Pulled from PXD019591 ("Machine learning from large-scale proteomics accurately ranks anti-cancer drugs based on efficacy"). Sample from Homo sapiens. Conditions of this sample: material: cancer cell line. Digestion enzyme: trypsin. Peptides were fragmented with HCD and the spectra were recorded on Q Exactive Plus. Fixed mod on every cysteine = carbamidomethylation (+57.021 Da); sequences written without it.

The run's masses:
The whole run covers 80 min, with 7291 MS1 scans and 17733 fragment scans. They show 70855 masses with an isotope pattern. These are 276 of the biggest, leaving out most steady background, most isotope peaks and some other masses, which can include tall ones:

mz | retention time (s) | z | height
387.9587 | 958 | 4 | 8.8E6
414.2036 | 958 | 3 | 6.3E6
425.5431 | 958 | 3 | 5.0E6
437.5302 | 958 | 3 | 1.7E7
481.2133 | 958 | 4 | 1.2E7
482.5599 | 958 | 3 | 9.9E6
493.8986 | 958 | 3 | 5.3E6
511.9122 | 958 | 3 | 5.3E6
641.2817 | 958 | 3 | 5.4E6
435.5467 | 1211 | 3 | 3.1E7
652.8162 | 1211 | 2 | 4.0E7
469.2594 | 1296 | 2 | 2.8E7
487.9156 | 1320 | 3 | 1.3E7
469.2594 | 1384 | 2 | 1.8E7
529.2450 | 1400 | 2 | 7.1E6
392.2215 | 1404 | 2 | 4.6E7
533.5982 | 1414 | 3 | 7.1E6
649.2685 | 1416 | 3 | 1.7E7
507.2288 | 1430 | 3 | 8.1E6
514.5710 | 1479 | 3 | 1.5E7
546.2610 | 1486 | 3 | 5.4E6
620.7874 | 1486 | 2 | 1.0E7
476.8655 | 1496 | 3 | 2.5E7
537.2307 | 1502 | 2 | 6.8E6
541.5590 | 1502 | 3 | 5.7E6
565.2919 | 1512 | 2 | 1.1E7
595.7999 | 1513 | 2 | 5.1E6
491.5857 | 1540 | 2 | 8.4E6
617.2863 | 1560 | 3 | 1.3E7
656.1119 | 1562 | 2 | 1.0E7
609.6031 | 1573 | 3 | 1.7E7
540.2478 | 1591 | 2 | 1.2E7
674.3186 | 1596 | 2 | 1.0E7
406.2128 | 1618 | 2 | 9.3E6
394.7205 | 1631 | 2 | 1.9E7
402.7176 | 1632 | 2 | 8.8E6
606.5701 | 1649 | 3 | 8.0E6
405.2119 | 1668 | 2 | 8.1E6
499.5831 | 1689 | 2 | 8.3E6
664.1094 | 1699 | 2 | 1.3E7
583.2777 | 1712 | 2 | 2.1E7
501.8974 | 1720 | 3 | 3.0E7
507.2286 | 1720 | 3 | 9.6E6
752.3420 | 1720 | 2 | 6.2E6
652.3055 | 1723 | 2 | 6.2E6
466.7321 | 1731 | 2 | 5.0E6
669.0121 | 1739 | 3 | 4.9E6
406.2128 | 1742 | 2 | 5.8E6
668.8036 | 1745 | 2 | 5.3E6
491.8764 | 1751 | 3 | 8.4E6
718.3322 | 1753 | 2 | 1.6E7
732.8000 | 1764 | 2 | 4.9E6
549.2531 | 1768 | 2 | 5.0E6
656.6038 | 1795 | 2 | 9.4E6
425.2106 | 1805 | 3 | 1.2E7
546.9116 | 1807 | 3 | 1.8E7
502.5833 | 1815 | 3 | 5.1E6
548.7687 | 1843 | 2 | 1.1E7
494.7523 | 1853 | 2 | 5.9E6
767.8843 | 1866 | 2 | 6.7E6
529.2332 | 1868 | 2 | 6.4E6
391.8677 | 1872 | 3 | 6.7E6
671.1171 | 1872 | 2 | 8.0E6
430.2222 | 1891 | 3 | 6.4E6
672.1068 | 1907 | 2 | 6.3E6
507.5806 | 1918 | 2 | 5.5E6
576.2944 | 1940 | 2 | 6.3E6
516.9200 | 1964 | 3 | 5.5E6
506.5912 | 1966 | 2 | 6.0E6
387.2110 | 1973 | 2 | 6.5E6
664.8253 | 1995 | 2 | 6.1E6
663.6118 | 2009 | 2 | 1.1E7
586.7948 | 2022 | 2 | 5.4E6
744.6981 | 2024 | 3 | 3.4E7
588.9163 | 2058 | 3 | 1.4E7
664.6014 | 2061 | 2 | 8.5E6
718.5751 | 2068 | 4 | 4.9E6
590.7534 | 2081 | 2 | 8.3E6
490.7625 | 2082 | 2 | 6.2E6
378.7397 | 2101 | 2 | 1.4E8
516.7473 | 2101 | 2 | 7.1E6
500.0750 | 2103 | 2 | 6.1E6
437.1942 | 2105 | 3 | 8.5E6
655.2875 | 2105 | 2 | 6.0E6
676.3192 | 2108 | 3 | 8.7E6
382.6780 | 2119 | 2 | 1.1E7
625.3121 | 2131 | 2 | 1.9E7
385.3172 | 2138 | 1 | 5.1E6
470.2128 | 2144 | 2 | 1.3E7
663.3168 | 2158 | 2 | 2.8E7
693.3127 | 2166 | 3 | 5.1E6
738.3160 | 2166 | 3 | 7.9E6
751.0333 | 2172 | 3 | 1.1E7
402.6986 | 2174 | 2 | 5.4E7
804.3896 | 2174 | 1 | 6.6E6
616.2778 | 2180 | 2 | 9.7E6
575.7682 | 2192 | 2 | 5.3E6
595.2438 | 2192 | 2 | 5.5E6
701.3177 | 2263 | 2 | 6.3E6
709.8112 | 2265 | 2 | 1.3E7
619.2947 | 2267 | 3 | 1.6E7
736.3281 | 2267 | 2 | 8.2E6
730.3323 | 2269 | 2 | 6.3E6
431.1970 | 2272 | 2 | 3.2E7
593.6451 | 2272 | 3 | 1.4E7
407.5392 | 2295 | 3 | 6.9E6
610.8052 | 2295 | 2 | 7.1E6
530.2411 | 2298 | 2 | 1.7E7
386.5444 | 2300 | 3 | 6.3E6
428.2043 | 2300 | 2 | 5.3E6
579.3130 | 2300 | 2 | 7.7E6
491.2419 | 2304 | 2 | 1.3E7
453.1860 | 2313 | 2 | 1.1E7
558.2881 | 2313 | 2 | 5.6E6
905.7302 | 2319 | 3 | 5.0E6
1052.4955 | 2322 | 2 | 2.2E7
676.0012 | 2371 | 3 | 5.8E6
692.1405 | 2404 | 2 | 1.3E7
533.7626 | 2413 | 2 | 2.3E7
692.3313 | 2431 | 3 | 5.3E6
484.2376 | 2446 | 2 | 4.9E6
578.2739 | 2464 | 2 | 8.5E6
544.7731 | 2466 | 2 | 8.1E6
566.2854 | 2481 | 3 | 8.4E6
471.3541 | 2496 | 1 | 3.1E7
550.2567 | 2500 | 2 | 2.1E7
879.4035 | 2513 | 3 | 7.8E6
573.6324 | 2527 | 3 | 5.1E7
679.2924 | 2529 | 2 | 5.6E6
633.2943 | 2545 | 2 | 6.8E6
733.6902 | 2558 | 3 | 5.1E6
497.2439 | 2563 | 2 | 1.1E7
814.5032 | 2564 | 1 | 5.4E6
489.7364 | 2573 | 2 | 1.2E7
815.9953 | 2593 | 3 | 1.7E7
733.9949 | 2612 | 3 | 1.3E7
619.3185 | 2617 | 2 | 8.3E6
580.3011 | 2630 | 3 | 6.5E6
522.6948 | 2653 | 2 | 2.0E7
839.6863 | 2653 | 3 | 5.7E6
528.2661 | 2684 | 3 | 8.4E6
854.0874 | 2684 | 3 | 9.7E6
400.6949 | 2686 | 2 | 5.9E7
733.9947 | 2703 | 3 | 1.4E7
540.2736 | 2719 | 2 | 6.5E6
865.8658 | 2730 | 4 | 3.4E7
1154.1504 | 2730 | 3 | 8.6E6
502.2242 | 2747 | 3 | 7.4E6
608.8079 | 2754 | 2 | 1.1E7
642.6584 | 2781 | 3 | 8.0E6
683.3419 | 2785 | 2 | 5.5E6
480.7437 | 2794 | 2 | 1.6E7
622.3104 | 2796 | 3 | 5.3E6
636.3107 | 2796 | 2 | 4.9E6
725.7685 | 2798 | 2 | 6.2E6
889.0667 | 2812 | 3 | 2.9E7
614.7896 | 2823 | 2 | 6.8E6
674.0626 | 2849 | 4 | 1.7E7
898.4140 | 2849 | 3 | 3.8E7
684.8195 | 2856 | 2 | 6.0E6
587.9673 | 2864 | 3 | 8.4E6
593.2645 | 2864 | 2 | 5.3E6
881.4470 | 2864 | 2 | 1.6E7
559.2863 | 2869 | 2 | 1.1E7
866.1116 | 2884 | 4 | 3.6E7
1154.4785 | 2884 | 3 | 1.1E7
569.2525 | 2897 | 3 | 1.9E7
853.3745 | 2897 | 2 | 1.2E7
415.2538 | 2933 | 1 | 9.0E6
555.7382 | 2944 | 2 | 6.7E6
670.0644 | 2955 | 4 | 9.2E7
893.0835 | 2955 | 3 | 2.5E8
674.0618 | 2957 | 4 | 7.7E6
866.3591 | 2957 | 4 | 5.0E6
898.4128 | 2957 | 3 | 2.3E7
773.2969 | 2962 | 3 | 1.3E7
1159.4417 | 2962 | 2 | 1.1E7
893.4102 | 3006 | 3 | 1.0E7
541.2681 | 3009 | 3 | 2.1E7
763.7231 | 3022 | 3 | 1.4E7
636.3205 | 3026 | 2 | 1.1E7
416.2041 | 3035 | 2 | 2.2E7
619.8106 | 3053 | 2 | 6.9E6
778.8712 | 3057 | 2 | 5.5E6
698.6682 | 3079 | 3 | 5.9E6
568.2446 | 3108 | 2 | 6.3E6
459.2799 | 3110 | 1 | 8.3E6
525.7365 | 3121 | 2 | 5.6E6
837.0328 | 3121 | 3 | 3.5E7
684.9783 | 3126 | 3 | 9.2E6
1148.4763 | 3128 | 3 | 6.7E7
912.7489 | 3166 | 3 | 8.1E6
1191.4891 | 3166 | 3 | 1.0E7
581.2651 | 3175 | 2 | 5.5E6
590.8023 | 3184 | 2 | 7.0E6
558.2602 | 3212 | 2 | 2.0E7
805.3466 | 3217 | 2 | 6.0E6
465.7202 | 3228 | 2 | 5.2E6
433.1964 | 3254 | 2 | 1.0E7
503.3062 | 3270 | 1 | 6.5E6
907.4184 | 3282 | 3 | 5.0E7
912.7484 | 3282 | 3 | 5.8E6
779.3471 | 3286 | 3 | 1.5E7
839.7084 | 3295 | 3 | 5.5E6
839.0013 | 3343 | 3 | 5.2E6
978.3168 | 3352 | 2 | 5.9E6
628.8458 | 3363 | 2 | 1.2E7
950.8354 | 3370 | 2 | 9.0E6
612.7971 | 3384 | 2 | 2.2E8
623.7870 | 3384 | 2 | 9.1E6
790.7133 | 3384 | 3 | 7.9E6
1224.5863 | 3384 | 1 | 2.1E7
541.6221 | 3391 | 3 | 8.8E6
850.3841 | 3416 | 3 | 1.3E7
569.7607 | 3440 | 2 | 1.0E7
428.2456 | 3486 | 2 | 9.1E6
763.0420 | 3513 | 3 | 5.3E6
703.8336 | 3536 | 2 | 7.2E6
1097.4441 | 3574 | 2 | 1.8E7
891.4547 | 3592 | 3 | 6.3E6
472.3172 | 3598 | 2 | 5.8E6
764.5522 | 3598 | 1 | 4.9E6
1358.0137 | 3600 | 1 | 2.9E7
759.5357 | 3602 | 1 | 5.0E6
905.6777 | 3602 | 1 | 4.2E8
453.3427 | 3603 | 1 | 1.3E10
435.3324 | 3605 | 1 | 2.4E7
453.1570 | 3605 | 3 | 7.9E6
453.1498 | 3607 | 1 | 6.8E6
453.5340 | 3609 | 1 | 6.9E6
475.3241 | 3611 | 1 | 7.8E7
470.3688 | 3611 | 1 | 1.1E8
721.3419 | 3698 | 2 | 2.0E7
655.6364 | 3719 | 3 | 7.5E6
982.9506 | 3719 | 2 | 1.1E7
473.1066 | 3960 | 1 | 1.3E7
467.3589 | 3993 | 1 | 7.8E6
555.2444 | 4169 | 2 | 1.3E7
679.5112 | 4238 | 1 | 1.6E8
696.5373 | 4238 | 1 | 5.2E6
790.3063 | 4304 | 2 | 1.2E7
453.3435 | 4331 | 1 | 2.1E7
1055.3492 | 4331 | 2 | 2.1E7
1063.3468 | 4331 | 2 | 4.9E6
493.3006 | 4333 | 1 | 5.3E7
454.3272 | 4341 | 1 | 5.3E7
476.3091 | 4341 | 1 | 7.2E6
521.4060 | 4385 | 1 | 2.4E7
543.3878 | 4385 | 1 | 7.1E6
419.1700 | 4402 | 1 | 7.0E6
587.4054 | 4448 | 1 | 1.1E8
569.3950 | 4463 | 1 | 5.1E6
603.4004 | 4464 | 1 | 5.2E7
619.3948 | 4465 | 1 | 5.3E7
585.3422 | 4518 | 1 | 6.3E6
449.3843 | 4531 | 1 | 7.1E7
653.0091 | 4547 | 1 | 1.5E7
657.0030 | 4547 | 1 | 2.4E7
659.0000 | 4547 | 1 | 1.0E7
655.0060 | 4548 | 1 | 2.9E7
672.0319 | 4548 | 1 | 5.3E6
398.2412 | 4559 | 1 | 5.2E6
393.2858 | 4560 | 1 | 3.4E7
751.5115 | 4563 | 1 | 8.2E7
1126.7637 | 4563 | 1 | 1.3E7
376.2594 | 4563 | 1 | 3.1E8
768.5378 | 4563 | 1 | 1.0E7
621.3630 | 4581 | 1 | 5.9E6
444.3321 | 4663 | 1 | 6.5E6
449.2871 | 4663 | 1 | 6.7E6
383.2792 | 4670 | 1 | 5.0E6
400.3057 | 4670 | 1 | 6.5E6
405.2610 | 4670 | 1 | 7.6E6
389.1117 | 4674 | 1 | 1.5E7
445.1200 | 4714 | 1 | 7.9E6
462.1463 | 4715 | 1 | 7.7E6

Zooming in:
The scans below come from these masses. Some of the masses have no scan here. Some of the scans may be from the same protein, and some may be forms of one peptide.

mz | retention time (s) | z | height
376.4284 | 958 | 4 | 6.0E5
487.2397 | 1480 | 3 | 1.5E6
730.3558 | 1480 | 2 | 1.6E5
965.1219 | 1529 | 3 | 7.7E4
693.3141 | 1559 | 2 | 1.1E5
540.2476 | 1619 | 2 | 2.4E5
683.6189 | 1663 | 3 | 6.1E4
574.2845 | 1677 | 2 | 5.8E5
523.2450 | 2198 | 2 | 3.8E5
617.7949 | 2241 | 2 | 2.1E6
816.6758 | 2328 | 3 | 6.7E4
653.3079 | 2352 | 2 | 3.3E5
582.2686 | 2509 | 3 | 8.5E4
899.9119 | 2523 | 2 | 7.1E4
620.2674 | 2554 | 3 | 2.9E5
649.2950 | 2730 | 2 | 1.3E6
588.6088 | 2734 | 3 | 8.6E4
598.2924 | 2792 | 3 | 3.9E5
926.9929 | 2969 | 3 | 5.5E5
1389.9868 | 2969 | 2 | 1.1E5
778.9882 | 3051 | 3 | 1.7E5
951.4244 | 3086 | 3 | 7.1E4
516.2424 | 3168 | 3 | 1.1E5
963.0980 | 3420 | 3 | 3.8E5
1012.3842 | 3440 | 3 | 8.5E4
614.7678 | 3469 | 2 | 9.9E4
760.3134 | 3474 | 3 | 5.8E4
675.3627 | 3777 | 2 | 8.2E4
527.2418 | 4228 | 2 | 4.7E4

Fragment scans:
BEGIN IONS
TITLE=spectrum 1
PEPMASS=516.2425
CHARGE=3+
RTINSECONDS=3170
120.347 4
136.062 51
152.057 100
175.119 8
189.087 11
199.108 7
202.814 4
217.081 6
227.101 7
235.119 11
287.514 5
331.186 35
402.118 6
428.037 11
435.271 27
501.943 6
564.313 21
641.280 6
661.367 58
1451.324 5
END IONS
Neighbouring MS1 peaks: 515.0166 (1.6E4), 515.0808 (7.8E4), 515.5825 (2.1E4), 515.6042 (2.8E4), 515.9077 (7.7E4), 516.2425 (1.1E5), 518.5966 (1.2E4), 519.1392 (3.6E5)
Proposed sequence: no reliable match

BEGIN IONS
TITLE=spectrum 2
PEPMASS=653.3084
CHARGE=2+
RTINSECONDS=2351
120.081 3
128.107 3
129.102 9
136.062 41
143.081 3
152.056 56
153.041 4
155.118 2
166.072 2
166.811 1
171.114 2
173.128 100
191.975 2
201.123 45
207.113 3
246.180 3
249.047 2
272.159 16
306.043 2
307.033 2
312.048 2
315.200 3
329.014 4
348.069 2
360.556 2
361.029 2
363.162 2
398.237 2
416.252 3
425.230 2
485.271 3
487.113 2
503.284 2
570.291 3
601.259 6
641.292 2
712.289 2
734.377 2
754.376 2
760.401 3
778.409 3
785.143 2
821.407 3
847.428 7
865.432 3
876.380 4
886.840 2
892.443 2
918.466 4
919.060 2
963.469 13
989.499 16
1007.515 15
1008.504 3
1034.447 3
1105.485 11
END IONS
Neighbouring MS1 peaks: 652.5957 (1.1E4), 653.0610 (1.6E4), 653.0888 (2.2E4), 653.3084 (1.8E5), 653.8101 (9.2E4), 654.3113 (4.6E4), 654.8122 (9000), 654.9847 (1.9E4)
Proposed sequence: TVAASFQSTS[Phospho]VK (prob. 85%); else TVAASFQST[Phospho]SVK (prob. 5%); else TVAASFQS[Phospho]TSVK (prob. 5%)
The doubt is over which residue is modified.
Annotation (top candidate): imm(F) = 120.081; y1-H2O = 129.102; internal AA = 143.081; internal VA = 171.114; a2 = 173.128; b2 = 201.123; y2 = 246.180; b3 = 272.159; y3-H3PO4 = 315.200; internal SFQ = 363.162; y4-H3PO4 = 416.252; y5-H3PO4 = 503.284; y5 = 601.259; y6-NH3 = 712.289; y7-H3PO4 = 778.409; y8-H3PO4 = 865.432; y7 = 876.380; y10-H3PO4 = 1007.515; y9 = 1034.447; y10 = 1105.485

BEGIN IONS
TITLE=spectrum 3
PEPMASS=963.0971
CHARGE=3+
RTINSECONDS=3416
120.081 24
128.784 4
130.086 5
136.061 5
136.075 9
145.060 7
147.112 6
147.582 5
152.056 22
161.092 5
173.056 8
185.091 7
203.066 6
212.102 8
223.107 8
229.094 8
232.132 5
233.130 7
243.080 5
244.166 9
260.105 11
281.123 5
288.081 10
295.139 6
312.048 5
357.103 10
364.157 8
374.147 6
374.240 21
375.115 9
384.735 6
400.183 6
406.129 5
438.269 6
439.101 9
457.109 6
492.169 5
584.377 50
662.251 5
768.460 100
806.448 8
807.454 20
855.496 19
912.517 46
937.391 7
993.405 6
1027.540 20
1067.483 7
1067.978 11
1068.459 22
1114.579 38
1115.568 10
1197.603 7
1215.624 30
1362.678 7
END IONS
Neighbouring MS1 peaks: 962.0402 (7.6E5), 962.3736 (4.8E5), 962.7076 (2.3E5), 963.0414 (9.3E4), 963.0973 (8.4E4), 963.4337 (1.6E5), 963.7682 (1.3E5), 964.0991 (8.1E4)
Proposed sequence: MQNNSSPSIS[Phospho]PNTSFTSDGSPSPLGGIK (prob. 60%); else MQNNSS[Phospho]PSISPNTSFTSDGSPSPLGGIK (prob. 15%); else MQNNSSPS[Phospho]ISPNTSFTSDGSPSPLGGIK (prob. 10%)
The doubt is over which residue is modified.
Annotation (top candidate): imm(F) = 120.081; y1-NH3 = 130.086; internal GS = 145.060; y1 = 147.112; internal DG = 173.056; internal SP = 185.091; internal SD = 203.066; internal PN = 212.102; internal NN = 229.094; b2-NH3 = 243.080; y5++ = 244.166; b2 = 260.105; b3 = 374.147; y4 = 374.240; y8++ = 384.735; internal PNTS = 400.183; internal PLGGI = 438.269; y6 = 584.377; b6 = 662.251; y8 = 768.460; y9 = 855.496; y10 = 912.517; y11 = 1027.540; y12 = 1114.579; y13-H2O = 1197.603; y13 = 1215.624; y14 = 1362.678

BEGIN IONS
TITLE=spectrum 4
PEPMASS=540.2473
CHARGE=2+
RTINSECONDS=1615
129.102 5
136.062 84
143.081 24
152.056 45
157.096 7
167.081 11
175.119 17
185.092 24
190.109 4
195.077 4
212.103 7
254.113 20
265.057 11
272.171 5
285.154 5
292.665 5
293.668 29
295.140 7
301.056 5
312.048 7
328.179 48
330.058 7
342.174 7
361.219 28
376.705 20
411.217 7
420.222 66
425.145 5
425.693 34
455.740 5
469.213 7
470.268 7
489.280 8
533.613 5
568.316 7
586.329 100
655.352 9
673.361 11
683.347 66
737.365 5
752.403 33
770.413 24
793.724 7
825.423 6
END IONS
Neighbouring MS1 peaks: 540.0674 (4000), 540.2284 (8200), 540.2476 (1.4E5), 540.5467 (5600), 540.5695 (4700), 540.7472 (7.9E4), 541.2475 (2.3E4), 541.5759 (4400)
Proposed sequence: AASPS[Phospho]PQSVR (prob. 75%); else AAS[Phospho]PSPQSVR (prob. 20%)
The doubt is over which residue is modified.
Annotation (top candidate): b2 = 143.081; internal SP-CO = 157.096; internal SP-H2O = 167.081; y1 = 175.119; internal SP = 185.092; b3-H2O = 212.103; internal PS[Phospho] = 265.057; y5-NH3++ = 285.154; y5++ = 293.668; y6-H3PO4++ = 328.179; y3 = 361.219; y7-H3PO4++ = 376.705; y8-H3PO4++ = 420.222; y7++ = 425.693; y9-H3PO4++ = 455.740; y8++ = 469.213; y4 = 489.280; y5-H2O = 568.316; y5 = 586.329; y6-H3PO4 = 655.352; y7-H3PO4 = 752.403

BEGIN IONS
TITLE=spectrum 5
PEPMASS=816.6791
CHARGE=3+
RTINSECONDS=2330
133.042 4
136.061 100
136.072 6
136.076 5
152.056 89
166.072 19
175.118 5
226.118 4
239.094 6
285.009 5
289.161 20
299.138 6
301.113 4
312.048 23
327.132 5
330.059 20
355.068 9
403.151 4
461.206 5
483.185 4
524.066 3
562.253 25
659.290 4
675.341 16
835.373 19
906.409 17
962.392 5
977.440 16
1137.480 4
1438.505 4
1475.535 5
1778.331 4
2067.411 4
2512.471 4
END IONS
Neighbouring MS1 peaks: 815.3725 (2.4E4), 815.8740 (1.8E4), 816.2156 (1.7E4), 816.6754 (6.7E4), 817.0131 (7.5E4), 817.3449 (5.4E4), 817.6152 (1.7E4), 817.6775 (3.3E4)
Proposed sequence: YYEQNEQPTGTCAACITGDNR (prob. 99%)
Annotation: imm(C(cam)) = 133.042; imm(Y) = 136.076; y1 = 175.118; y2 = 289.161; a2 = 299.138; b2 = 327.132; y4 = 461.206; y5 = 562.253; y6 = 675.341; y7 = 835.373; y8 = 906.409; y9 = 977.440; y10 = 1137.480

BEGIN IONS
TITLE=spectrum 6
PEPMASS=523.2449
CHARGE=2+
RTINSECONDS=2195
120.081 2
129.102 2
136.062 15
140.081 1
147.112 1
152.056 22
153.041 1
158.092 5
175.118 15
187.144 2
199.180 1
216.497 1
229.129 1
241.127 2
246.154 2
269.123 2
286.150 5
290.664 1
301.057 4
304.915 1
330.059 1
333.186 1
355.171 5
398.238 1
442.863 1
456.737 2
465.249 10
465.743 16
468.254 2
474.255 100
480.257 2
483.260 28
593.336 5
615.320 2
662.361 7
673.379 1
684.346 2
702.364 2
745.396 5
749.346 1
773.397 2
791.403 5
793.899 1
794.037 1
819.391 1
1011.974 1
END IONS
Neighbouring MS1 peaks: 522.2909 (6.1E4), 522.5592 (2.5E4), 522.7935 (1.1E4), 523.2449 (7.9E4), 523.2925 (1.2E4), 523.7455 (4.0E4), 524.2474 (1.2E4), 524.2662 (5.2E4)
Proposed sequence: RES[Phospho]LFSAR (prob. 99%)
Annotation: imm(F) = 120.081; y1-NH3 = 158.092; y1 = 175.118; y2-NH3 = 229.129; y2 = 246.154; b2-NH3 = 269.123; b2 = 286.150; y3 = 333.186; b3-H3PO4 = 355.171; b4-H3PO4 = 468.254; prec-H3PO4++ = 474.255; y4 = 480.257; y5 = 593.336; b5-H3PO4 = 615.320; y6-H3PO4 = 662.361; b6-H3PO4 = 702.364; b7-H3PO4 = 773.397; y7-H3PO4 = 791.403

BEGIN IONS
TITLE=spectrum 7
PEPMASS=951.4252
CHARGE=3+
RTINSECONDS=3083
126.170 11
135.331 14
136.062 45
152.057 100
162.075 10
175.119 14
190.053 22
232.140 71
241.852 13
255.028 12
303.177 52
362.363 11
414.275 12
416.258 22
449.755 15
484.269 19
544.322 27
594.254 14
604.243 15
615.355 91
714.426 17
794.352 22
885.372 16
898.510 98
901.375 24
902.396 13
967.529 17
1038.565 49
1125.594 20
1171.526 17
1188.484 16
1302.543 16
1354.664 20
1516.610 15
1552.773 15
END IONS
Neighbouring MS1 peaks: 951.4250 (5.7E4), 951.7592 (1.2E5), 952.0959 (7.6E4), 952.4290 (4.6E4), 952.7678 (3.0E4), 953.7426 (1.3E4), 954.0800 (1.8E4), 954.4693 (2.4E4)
Proposed sequence: [Acetyl]-M[Oxidation]EERPAETNANVDNSAS[Phospho]PSVAQLAGR (prob. 99%)
Annotation: y1 = 175.119; b1 = 190.053; y2 = 232.140; y3 = 303.177; y4 = 416.258; y9++ = 449.755; y10-H3PO4++ = 484.269; y5 = 544.322; b10++ = 594.254; b4 = 604.243; y6 = 615.355; y7 = 714.426; b16-H2O++ = 885.372; y9 = 898.510; b7 = 901.375; y10-H3PO4 = 967.529; y11-H3PO4 = 1038.565; y12-H3PO4 = 1125.594; b24-NH3++ = 1302.543; y14-H3PO4 = 1354.664

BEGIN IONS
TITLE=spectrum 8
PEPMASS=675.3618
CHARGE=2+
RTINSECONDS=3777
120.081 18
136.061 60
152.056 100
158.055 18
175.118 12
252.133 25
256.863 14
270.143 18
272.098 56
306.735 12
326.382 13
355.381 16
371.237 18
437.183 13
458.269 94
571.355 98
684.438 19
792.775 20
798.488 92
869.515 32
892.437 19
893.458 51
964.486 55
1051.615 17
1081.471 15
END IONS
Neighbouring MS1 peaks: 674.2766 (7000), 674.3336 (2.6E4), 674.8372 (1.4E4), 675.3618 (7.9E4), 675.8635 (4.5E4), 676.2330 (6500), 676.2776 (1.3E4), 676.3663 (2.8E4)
Proposed sequence: VTS[Phospho]LANLISPVR (prob. 85%); else VT[Phospho]SLANLISPVR (prob. 10%)
The doubt is over which residue is modified.
Annotation (top candidate): y1 = 175.118; b3-H3PO4 = 270.143; y3 = 371.237; y4 = 458.269; y5 = 571.355; y6 = 684.438; y7 = 798.488; y8 = 869.515; y10-H3PO4 = 1051.615

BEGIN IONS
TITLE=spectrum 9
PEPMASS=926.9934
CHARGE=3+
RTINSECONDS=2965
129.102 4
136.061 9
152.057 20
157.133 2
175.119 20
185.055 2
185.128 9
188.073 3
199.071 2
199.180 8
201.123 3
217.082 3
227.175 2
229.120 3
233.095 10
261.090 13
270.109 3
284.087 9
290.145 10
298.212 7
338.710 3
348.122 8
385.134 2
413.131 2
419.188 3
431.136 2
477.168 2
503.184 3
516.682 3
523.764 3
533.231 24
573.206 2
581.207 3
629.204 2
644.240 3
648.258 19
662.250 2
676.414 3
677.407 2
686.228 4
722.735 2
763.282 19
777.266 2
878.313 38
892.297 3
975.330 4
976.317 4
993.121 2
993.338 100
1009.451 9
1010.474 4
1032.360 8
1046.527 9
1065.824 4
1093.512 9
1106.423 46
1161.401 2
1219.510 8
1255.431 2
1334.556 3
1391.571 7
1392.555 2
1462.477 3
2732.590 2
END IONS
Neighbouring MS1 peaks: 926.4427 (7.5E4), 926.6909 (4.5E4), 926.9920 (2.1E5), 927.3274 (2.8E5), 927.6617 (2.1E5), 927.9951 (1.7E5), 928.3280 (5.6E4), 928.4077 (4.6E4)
Proposed sequence: MESEGGADDS[Phospho]AEEGDLLDDDDNEDR (prob. 99%)
Annotation: y1 = 175.119; internal ES-H2O = 199.071; internal LL-CO = 199.180; internal DL-CO = 201.123; internal ES = 217.082; internal LL = 227.175; internal DL = 229.120; a2 = 233.095; b2 = 261.090; y2 = 290.145; b3 = 348.122; y3 = 419.188; b4 = 477.168; y4 = 533.231; b7-H2O = 644.240; y5 = 648.258; b7 = 662.250; y6 = 763.282; b8 = 777.266; y7 = 878.313; b9 = 892.297; y8-H2O = 975.330; y8-NH3 = 976.317; y8 = 993.338; b11-H3PO4 = 1032.360; y9 = 1106.423; b12-H3PO4 = 1161.401; y10 = 1219.510; y12 = 1391.571; b15-H3PO4 = 1462.477

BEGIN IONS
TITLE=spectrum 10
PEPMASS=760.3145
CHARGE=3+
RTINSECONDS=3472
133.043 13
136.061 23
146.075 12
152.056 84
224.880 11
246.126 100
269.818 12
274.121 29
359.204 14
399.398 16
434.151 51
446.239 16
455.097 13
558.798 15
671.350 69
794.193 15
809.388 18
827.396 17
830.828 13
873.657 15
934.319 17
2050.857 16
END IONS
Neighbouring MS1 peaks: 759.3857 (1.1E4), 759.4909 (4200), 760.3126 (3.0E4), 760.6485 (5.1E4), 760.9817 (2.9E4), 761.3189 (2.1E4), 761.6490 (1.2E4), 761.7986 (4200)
Proposed sequence: CICPSLPYS[Phospho]PVSS[Phospho]PQSSPR (prob. 50%); else CICPSLPYS[Phospho]PVS[Phospho]SPQSSPR (prob. 10%); else CICPS[Phospho]LPYSPVSS[Phospho]PQSSPR (prob. 10%); else CICPSLPY[Phospho]SPVSS[Phospho]PQSSPR (prob. 10%)
The doubt is over which residue is modified.
Annotation (top candidate): a1 = 133.043; a2 = 246.126; b2 = 274.121; y3 = 359.204; b3 = 434.151; y4 = 446.239; y6 = 671.350; y8-H3PO4 = 827.396

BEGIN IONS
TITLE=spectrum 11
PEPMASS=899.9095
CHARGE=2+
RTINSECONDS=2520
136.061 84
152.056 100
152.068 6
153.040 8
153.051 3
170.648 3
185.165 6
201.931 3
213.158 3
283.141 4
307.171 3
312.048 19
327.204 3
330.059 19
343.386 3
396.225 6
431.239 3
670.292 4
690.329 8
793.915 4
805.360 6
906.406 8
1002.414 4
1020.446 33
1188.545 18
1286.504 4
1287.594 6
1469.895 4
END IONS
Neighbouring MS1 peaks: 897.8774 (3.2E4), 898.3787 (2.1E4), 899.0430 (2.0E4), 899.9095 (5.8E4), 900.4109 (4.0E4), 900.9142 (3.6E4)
Proposed sequence: LVNSVS[Phospho]VNTDCVQQR (prob. 99%)
Annotation: a2 = 185.165; b2 = 213.158; b3 = 327.204; b4-H2O = 396.225; y3 = 431.239; y5 = 690.329; y6 = 805.360; y7 = 906.406; y8 = 1020.446; y10-H3PO4 = 1188.545; y10 = 1286.504; y11-H3PO4 = 1287.594

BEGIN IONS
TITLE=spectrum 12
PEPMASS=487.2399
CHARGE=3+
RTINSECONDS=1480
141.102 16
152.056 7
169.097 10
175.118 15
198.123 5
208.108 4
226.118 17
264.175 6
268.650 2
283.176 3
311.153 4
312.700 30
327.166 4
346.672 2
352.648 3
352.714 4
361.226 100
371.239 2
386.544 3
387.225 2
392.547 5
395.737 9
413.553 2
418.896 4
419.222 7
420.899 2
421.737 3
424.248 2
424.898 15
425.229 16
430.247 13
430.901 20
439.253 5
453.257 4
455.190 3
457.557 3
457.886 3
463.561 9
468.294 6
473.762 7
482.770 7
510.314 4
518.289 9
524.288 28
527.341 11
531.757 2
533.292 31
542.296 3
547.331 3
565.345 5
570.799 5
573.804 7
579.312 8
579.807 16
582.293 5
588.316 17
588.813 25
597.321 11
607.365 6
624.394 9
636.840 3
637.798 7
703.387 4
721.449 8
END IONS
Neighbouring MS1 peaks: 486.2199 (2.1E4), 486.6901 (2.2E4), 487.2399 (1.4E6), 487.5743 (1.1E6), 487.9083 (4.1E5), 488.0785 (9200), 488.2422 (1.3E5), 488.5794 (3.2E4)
Proposed sequence: APQTSSS[Phospho]PPPVRR (prob. 95%)
Annotation: a2 = 141.102; b2 = 169.097; y1 = 175.118; internal PQ-CO = 198.123; internal PQ = 226.118; y4++ = 264.175; y5++ = 312.700; internal PQT = 327.166; y6-NH3++ = 352.714; y6++ = 361.226; y7-H3PO4++ = 395.737; y8-H3PO4++ = 439.253; y12+++ = 463.561; y9-H3PO4++ = 482.770; y4-NH3 = 510.314; y4 = 527.341; y9++ = 531.757; y10-H3PO4++ = 533.292; internal PPPVR = 547.331; y11-H3PO4++ = 597.321; y5-NH3 = 607.365; y5 = 624.394; y11-NH3++ = 637.798; y6 = 721.449

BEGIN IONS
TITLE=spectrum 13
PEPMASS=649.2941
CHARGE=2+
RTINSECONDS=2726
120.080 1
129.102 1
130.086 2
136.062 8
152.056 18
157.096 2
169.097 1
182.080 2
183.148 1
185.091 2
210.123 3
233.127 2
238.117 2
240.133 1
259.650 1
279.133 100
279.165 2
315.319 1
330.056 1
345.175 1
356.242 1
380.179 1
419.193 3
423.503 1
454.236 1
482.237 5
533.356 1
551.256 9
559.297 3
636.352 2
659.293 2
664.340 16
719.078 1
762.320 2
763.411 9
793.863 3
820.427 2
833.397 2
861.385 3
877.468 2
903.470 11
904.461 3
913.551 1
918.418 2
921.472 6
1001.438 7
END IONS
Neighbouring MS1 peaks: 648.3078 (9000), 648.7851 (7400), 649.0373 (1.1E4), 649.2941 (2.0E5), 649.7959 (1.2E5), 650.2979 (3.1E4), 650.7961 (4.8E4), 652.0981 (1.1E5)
Proposed sequence: TTAAHS[Phospho]LVGTPY (prob. 98%)
Annotation: internal VG-CO = 129.102; internal VG = 157.096; y1 = 182.080; b2-H2O = 185.091; y2 = 279.133; b4 = 345.175; y3 = 380.179; y4-H2O = 419.193; b5 = 482.237; b6-H3PO4 = 551.256; b7-H3PO4 = 664.340; b7 = 762.320; b8-H3PO4 = 763.411; b9-H3PO4 = 820.427; b8 = 861.385; b9 = 918.418; b10-H3PO4 = 921.472; b10-H2O = 1001.438

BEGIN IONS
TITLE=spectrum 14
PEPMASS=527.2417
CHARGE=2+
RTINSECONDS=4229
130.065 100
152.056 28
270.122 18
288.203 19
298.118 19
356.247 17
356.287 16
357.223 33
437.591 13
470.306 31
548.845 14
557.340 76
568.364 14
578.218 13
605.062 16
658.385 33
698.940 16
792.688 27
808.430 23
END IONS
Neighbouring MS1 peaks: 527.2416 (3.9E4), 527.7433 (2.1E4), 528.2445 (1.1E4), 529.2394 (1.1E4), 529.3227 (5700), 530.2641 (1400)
Proposed sequence: [Gln->pyro-Glu]-QWTSLS[Phospho]LR (prob. 95%)
Annotation: a2 = 270.122; y2 = 288.203; b2 = 298.118; y3-H3PO4 = 357.223; y4-H3PO4 = 470.306; y5-H3PO4 = 557.340; y6-H3PO4 = 658.385

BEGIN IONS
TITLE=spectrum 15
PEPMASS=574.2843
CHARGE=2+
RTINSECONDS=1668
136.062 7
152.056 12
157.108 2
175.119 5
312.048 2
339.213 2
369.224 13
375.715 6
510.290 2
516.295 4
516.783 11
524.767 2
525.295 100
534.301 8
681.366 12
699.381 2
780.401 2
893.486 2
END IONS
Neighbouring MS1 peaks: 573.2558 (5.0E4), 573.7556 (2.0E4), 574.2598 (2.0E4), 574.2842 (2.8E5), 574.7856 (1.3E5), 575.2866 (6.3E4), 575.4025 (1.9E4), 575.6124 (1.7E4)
Proposed sequence: RLSPSAS[Phospho]PPR (prob. 50%); else RLS[Phospho]PSASPPR (prob. 30%); else RLSPS[Phospho]ASPPR (prob. 5%)
The doubt is over which residue is modified.
Annotation (top candidate): y1-H2O = 157.108; y1 = 175.119; b3-H2O = 339.213; y3 = 369.224; prec-H3PO4++ = 525.295; b7-H3PO4 = 681.366; y8-H3PO4 = 780.401; y9-H3PO4 = 893.486

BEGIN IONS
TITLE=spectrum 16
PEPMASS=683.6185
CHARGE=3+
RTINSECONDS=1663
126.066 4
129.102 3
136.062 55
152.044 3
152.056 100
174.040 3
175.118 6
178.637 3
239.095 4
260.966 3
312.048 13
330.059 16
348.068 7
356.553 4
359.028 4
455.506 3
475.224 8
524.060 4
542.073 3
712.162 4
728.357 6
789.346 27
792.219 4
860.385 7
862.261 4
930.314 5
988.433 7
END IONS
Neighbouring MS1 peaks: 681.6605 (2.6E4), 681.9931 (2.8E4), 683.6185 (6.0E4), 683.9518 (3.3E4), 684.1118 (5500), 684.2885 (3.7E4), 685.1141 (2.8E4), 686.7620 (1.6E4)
Proposed sequence: GHNSSNS[Phospho]PSLQAGGAEGAGDR (prob. 65%); else GHNSS[Phospho]NSPSLQAGGAEGAGDR (prob. 10%); else GHNS[Phospho]SNSPSLQAGGAEGAGDR (prob. 10%); else GHNSSNSPS[Phospho]LQAGGAEGAGDR (prob. 5%)
The doubt is over which residue is modified.
Annotation (top candidate): y1 = 175.118; y5 = 475.224; y9 = 789.346; y10 = 860.385; b9-H2O = 930.314; y11 = 988.433

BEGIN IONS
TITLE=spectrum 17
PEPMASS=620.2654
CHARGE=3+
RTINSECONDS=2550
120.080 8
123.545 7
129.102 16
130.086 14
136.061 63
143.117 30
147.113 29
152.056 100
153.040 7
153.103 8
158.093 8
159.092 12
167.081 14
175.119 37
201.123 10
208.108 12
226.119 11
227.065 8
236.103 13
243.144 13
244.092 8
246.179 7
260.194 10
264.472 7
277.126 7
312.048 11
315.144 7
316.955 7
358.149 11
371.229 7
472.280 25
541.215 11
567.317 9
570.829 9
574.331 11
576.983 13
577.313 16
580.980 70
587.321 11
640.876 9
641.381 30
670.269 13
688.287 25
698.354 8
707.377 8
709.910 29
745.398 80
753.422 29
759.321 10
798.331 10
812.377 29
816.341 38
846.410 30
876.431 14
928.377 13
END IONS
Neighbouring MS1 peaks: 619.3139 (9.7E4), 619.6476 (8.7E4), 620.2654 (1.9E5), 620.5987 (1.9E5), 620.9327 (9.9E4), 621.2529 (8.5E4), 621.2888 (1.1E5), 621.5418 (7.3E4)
Proposed sequence: NKSNEDQS[Phospho]MGNWQIK (prob. 75%); else NKS[Phospho]NEDQSMGNWQIK (prob. 20%)
The doubt is over which residue is modified.
Annotation (top candidate): y1-H2O = 129.102; y1-NH3 = 130.086; y1 = 147.113; imm(W) = 159.092; b2-NH3 = 226.119; b2 = 243.144; y2 = 260.194; internal GNW = 358.149; y3-NH3 = 371.229; y4 = 574.331; b6-H2O = 670.269; b6 = 688.287; y6 = 745.398; b7-H2O = 798.331; b7 = 816.341; y7 = 876.431

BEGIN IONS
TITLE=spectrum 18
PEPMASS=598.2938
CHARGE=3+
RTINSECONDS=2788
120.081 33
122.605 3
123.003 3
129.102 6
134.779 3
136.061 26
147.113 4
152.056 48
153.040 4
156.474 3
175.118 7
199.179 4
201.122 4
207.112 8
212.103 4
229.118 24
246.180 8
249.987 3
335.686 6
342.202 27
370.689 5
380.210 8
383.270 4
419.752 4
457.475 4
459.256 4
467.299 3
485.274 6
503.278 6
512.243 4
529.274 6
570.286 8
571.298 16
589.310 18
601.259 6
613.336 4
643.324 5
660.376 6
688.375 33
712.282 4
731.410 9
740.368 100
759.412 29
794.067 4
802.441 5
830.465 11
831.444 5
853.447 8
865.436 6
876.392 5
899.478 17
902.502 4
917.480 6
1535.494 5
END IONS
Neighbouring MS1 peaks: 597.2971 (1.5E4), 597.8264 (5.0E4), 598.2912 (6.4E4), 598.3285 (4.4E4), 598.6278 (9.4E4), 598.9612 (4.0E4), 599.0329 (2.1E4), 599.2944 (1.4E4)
Against scan 2, the neutral mass is about 487.26 Da heavier. Recurring here: scan 2's y2, y5 and y7. Moved by the same mass: scan 2's b2 to 688.375 (b6 here), b3 to 759.412 (b7 here).
Proposed sequence: SRPFTVAASFQSTS[Phospho]VK (prob. 55%); else SRPFTVAASFQS[Phospho]TSVK (prob. 25%); else SRPFTVAASFQST[Phospho]SVK (prob. 15%)
The doubt is over which residue is modified.
Annotation (top candidate): imm(F) = 120.081; y1-H2O = 129.102; y1 = 147.113; y2 = 246.180; b6-H2O++ = 335.686; b7++ = 380.210; y5-H3PO4 = 503.278; b5-H2O = 571.298; b5 = 589.310; y5 = 601.259; b6 = 688.375; y6-NH3 = 712.282; b7 = 759.412; y8-H3PO4 = 865.436; y7 = 876.392; b9-H2O = 899.478; b9 = 917.480
Likely also present: IDIIPNPQER (2+), giving y1 = 175.118; b2 = 229.118; b3 = 342.202; y4 = 529.274; y6 = 740.368; y7 = 853.447

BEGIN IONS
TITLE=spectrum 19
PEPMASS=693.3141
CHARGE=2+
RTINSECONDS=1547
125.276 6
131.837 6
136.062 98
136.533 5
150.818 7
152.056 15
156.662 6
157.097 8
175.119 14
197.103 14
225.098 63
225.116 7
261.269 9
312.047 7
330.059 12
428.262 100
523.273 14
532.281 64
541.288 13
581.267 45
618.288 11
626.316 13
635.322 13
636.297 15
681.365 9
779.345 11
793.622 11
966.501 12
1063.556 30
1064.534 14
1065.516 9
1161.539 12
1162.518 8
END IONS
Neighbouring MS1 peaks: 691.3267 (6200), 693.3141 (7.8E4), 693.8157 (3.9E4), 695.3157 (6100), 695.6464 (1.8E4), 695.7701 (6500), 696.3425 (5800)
Proposed sequence: HSPPSTPSS[Phospho]PGVR (prob. 80%); else HSPPSTPS[Phospho]SPGVR (prob. 5%)
The doubt is over which residue is modified.
Annotation (top candidate): internal GV = 157.097; y1 = 175.119; a2 = 197.103; b2 = 225.098; y4 = 428.262; y11-H3PO4++ = 532.281; y11++ = 581.267; y7-H3PO4 = 681.365; y7 = 779.345; y10-H3PO4 = 966.501; y11-H3PO4 = 1063.556; y11 = 1161.539

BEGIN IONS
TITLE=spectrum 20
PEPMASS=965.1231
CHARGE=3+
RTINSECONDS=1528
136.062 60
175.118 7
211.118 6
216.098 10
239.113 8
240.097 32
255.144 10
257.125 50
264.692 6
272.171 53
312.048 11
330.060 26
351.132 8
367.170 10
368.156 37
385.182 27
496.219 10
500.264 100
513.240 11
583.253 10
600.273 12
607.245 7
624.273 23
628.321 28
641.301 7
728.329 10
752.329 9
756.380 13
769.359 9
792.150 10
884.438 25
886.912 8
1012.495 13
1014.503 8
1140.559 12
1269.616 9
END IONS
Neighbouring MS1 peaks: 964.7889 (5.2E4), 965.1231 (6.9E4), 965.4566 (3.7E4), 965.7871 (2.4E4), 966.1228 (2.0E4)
Proposed sequence: QQQQQQQQQQQQQQQQQQYHIR (prob. 90%)
Annotation: y1 = 175.118; b2-H2O = 239.113; b2-NH3 = 240.097; b2 = 257.125; b3-H2O = 367.170; b3-NH3 = 368.156; b3 = 385.182; b4-NH3 = 496.219; b4 = 513.240; b5-NH3 = 624.273; b5 = 641.301; b6-NH3 = 752.329; b6 = 769.359

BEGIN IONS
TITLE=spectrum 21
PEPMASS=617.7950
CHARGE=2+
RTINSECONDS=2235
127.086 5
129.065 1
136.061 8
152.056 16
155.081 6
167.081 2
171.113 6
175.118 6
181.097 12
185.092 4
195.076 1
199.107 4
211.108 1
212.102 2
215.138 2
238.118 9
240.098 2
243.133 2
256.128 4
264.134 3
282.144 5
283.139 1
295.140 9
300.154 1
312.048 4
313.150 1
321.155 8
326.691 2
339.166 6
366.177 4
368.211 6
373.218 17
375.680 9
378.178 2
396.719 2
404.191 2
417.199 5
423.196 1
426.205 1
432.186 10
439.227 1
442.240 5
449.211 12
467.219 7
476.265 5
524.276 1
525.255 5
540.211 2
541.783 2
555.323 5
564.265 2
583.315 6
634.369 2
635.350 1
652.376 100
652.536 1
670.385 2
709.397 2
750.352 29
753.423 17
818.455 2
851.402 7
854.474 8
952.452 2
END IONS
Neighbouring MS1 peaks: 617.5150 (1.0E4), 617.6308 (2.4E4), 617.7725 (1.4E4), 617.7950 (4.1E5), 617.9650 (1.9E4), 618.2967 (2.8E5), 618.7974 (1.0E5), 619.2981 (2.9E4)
Proposed sequence: AGGPTTPLS[Phospho]PTR (prob. 99%)
Annotation: internal GP-CO = 127.086; b2 = 129.065; internal GP = 155.081; internal PT-CO = 171.113; y1 = 175.118; internal PT-H2O = 181.097; internal PT = 199.107; internal GGP = 212.102; internal GPT-H2O = 238.118; internal GPT = 256.128; internal PTT-H2O = 282.144; b4 = 283.139; internal PTT = 300.154; internal GGPT = 313.150; y6-H3PO4++ = 326.691; b5-H2O = 366.177; y3 = 373.218; y6++ = 375.680; y7-H2O++ = 417.199; y7++ = 426.205; y4-H3PO4 = 442.240; b6-H2O = 467.219; y9-H3PO4++ = 476.265; y9++ = 525.255; y4 = 540.211; y5-H3PO4 = 555.323; y6-H3PO4 = 652.376; y6 = 750.352; y7-H3PO4 = 753.423; y7 = 851.402; y8-H3PO4 = 854.474; y8 = 952.452

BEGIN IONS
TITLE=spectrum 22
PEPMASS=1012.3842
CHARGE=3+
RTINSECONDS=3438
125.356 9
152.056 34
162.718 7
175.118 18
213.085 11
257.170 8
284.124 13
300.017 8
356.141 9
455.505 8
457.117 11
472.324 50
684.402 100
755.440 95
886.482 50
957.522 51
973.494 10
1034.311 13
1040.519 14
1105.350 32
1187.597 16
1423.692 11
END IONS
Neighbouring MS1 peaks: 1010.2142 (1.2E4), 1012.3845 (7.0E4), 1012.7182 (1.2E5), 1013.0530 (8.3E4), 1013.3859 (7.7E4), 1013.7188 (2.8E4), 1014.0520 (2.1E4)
Proposed sequence: HSMM[Oxidation]GDDEDACS[Phospho]DTEATEAMAPDILAR (prob. 40%); else HSMM[Oxidation]GDDEDACSDT[Phospho]EATEAMAPDILAR (prob. 30%); else HSM[Oxidation]MGDDEDACS[Phospho]DTEATEAMAPDILAR (prob. 20%)
The doubt is over which residue is modified.
Annotation (top candidate): y1 = 175.118; internal PD = 213.085; internal APD = 284.124; b3 = 356.141; y4 = 472.324; y6 = 684.402; y7 = 755.440; y8 = 886.482; y9 = 957.522; b9 = 1034.311; b10 = 1105.350; y11 = 1187.597

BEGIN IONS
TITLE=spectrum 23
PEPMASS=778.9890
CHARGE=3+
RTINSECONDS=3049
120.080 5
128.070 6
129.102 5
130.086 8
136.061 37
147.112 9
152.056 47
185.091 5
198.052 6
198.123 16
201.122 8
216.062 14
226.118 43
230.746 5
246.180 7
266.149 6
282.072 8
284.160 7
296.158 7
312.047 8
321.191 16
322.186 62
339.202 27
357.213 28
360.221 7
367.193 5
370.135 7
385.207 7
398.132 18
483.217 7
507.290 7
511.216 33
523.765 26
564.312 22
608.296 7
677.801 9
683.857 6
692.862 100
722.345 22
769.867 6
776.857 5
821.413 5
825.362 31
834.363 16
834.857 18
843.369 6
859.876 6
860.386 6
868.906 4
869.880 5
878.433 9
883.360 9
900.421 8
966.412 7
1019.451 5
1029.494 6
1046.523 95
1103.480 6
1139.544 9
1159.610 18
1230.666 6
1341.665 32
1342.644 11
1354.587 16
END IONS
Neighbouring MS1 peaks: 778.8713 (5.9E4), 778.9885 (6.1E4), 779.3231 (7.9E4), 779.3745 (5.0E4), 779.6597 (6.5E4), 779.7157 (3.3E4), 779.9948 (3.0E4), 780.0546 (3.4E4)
Proposed sequence: LSTTPS[Phospho]PTSS[Phospho]LHEDGVEDFR (prob. 15%); else LSTTPS[Phospho]PTS[Phospho]SLHEDGVEDFR (prob. 15%); else LSTT[Phospho]PSPTSS[Phospho]LHEDGVEDFR (prob. 10%); else LSTT[Phospho]PSPTS[Phospho]SLHEDGVEDFR (prob. 10%)
The doubt is over which residue is modified.
Annotation (top candidate): imm(F) = 120.080; b2 = 201.122; b3-H2O = 284.160; y2 = 322.186; b4-H2O = 385.207; y6 = 722.345; y8 = 966.412; y9 = 1103.480

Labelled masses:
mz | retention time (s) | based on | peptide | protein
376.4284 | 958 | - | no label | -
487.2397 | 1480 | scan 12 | APQTSSS[Phospho]PPPVRR | SRRM1
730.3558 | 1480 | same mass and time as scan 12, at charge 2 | APQTSSS[Phospho]PPPVRR | SRRM1
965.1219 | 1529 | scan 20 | QQQQQQQQQQQQQQQQQQYHIR | MED12
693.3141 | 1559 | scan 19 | HSPPSTPSS[Phospho]PGVR (site uncertain) | RCSD1
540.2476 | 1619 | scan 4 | AASPS[Phospho]PQSVR (site uncertain) | SRRM1
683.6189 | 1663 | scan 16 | GHNSSNS[Phospho]PSLQAGGAEGAGDR (site uncertain) | ANKHD1
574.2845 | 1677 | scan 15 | RLSPSAS[Phospho]PPR (site uncertain) | SRRM1
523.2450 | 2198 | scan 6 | RES[Phospho]LFSAR | P2RY8
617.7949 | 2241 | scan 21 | AGGPTTPLS[Phospho]PTR | LMNB1
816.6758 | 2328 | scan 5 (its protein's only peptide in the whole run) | YYEQNEQPTGTCAACITGDNR | ADK (rests on one peptide)
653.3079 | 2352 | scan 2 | TVAASFQSTS[Phospho]VK (site uncertain) | LIMA1
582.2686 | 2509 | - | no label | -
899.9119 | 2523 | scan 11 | LVNSVS[Phospho]VNTDCVQQR | N4BP2
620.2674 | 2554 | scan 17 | NKSNEDQS[Phospho]MGNWQIK (site uncertain) | LMNA
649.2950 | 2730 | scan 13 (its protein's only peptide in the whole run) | TTAAHS[Phospho]LVGTPY | NEK6 (or a close relative) (rests on one peptide)
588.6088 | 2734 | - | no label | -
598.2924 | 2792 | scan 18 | SRPFTVAASFQSTS[Phospho]VK (site uncertain) | LIMA1
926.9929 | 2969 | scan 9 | MESEGGADDS[Phospho]AEEGDLLDDDDNEDR | HNRNPC
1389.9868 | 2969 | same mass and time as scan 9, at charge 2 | MESEGGADDS[Phospho]AEEGDLLDDDDNEDR | HNRNPC
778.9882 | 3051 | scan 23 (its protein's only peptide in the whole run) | LSTTPS[Phospho]PTSS[Phospho]LHEDGVEDFR (only a guess) | TOX4, if the peptide is right (rests on one peptide)
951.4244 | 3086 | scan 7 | [Acetyl]-M[Oxidation]EERPAETNANVDNSAS[Phospho]PSVAQLAGR | RCSD1
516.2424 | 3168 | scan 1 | no label | -
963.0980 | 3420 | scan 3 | MQNNSSPSIS[Phospho]PNTSFTSDGSPSPLGGIK (site uncertain) | XRN2
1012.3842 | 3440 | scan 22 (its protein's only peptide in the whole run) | HSMM[Oxidation]GDDEDACS[Phospho]DTEATEAMAPDILAR (site uncertain) | PPP1R2 (rests on one peptide)
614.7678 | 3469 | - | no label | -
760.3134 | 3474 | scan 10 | CICPSLPYS[Phospho]PVSS[Phospho]PQSSPR (site uncertain) | CAMKK2
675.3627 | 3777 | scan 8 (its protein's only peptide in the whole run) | VTS[Phospho]LANLISPVR (site uncertain) | NET1 (rests on one peptide)
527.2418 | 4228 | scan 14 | [Gln->pyro-Glu]-QWTSLS[Phospho]LR | LIMA1

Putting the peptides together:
- Scans 2, 14 and 18: 3 peptides of LIM domain and actin-binding protein 1 (LIMA1, Q9UHB6). These scans cover residues 10-17 and 588-603 of its 759 residues.
- Scans 4, 12 and 15: 3 peptides of Serine/arginine repetitive matrix protein 1 (SRRM1, Q8IYB3). These scans cover residues 387-396, 690-702 and 736-745 of its 904 residues.
- Scans 7 and 19: 2 peptides of CapZ-interacting protein (RCSD1, Q6JBY9). These scans cover residues 1-26 and 119-131 of its 416 residues.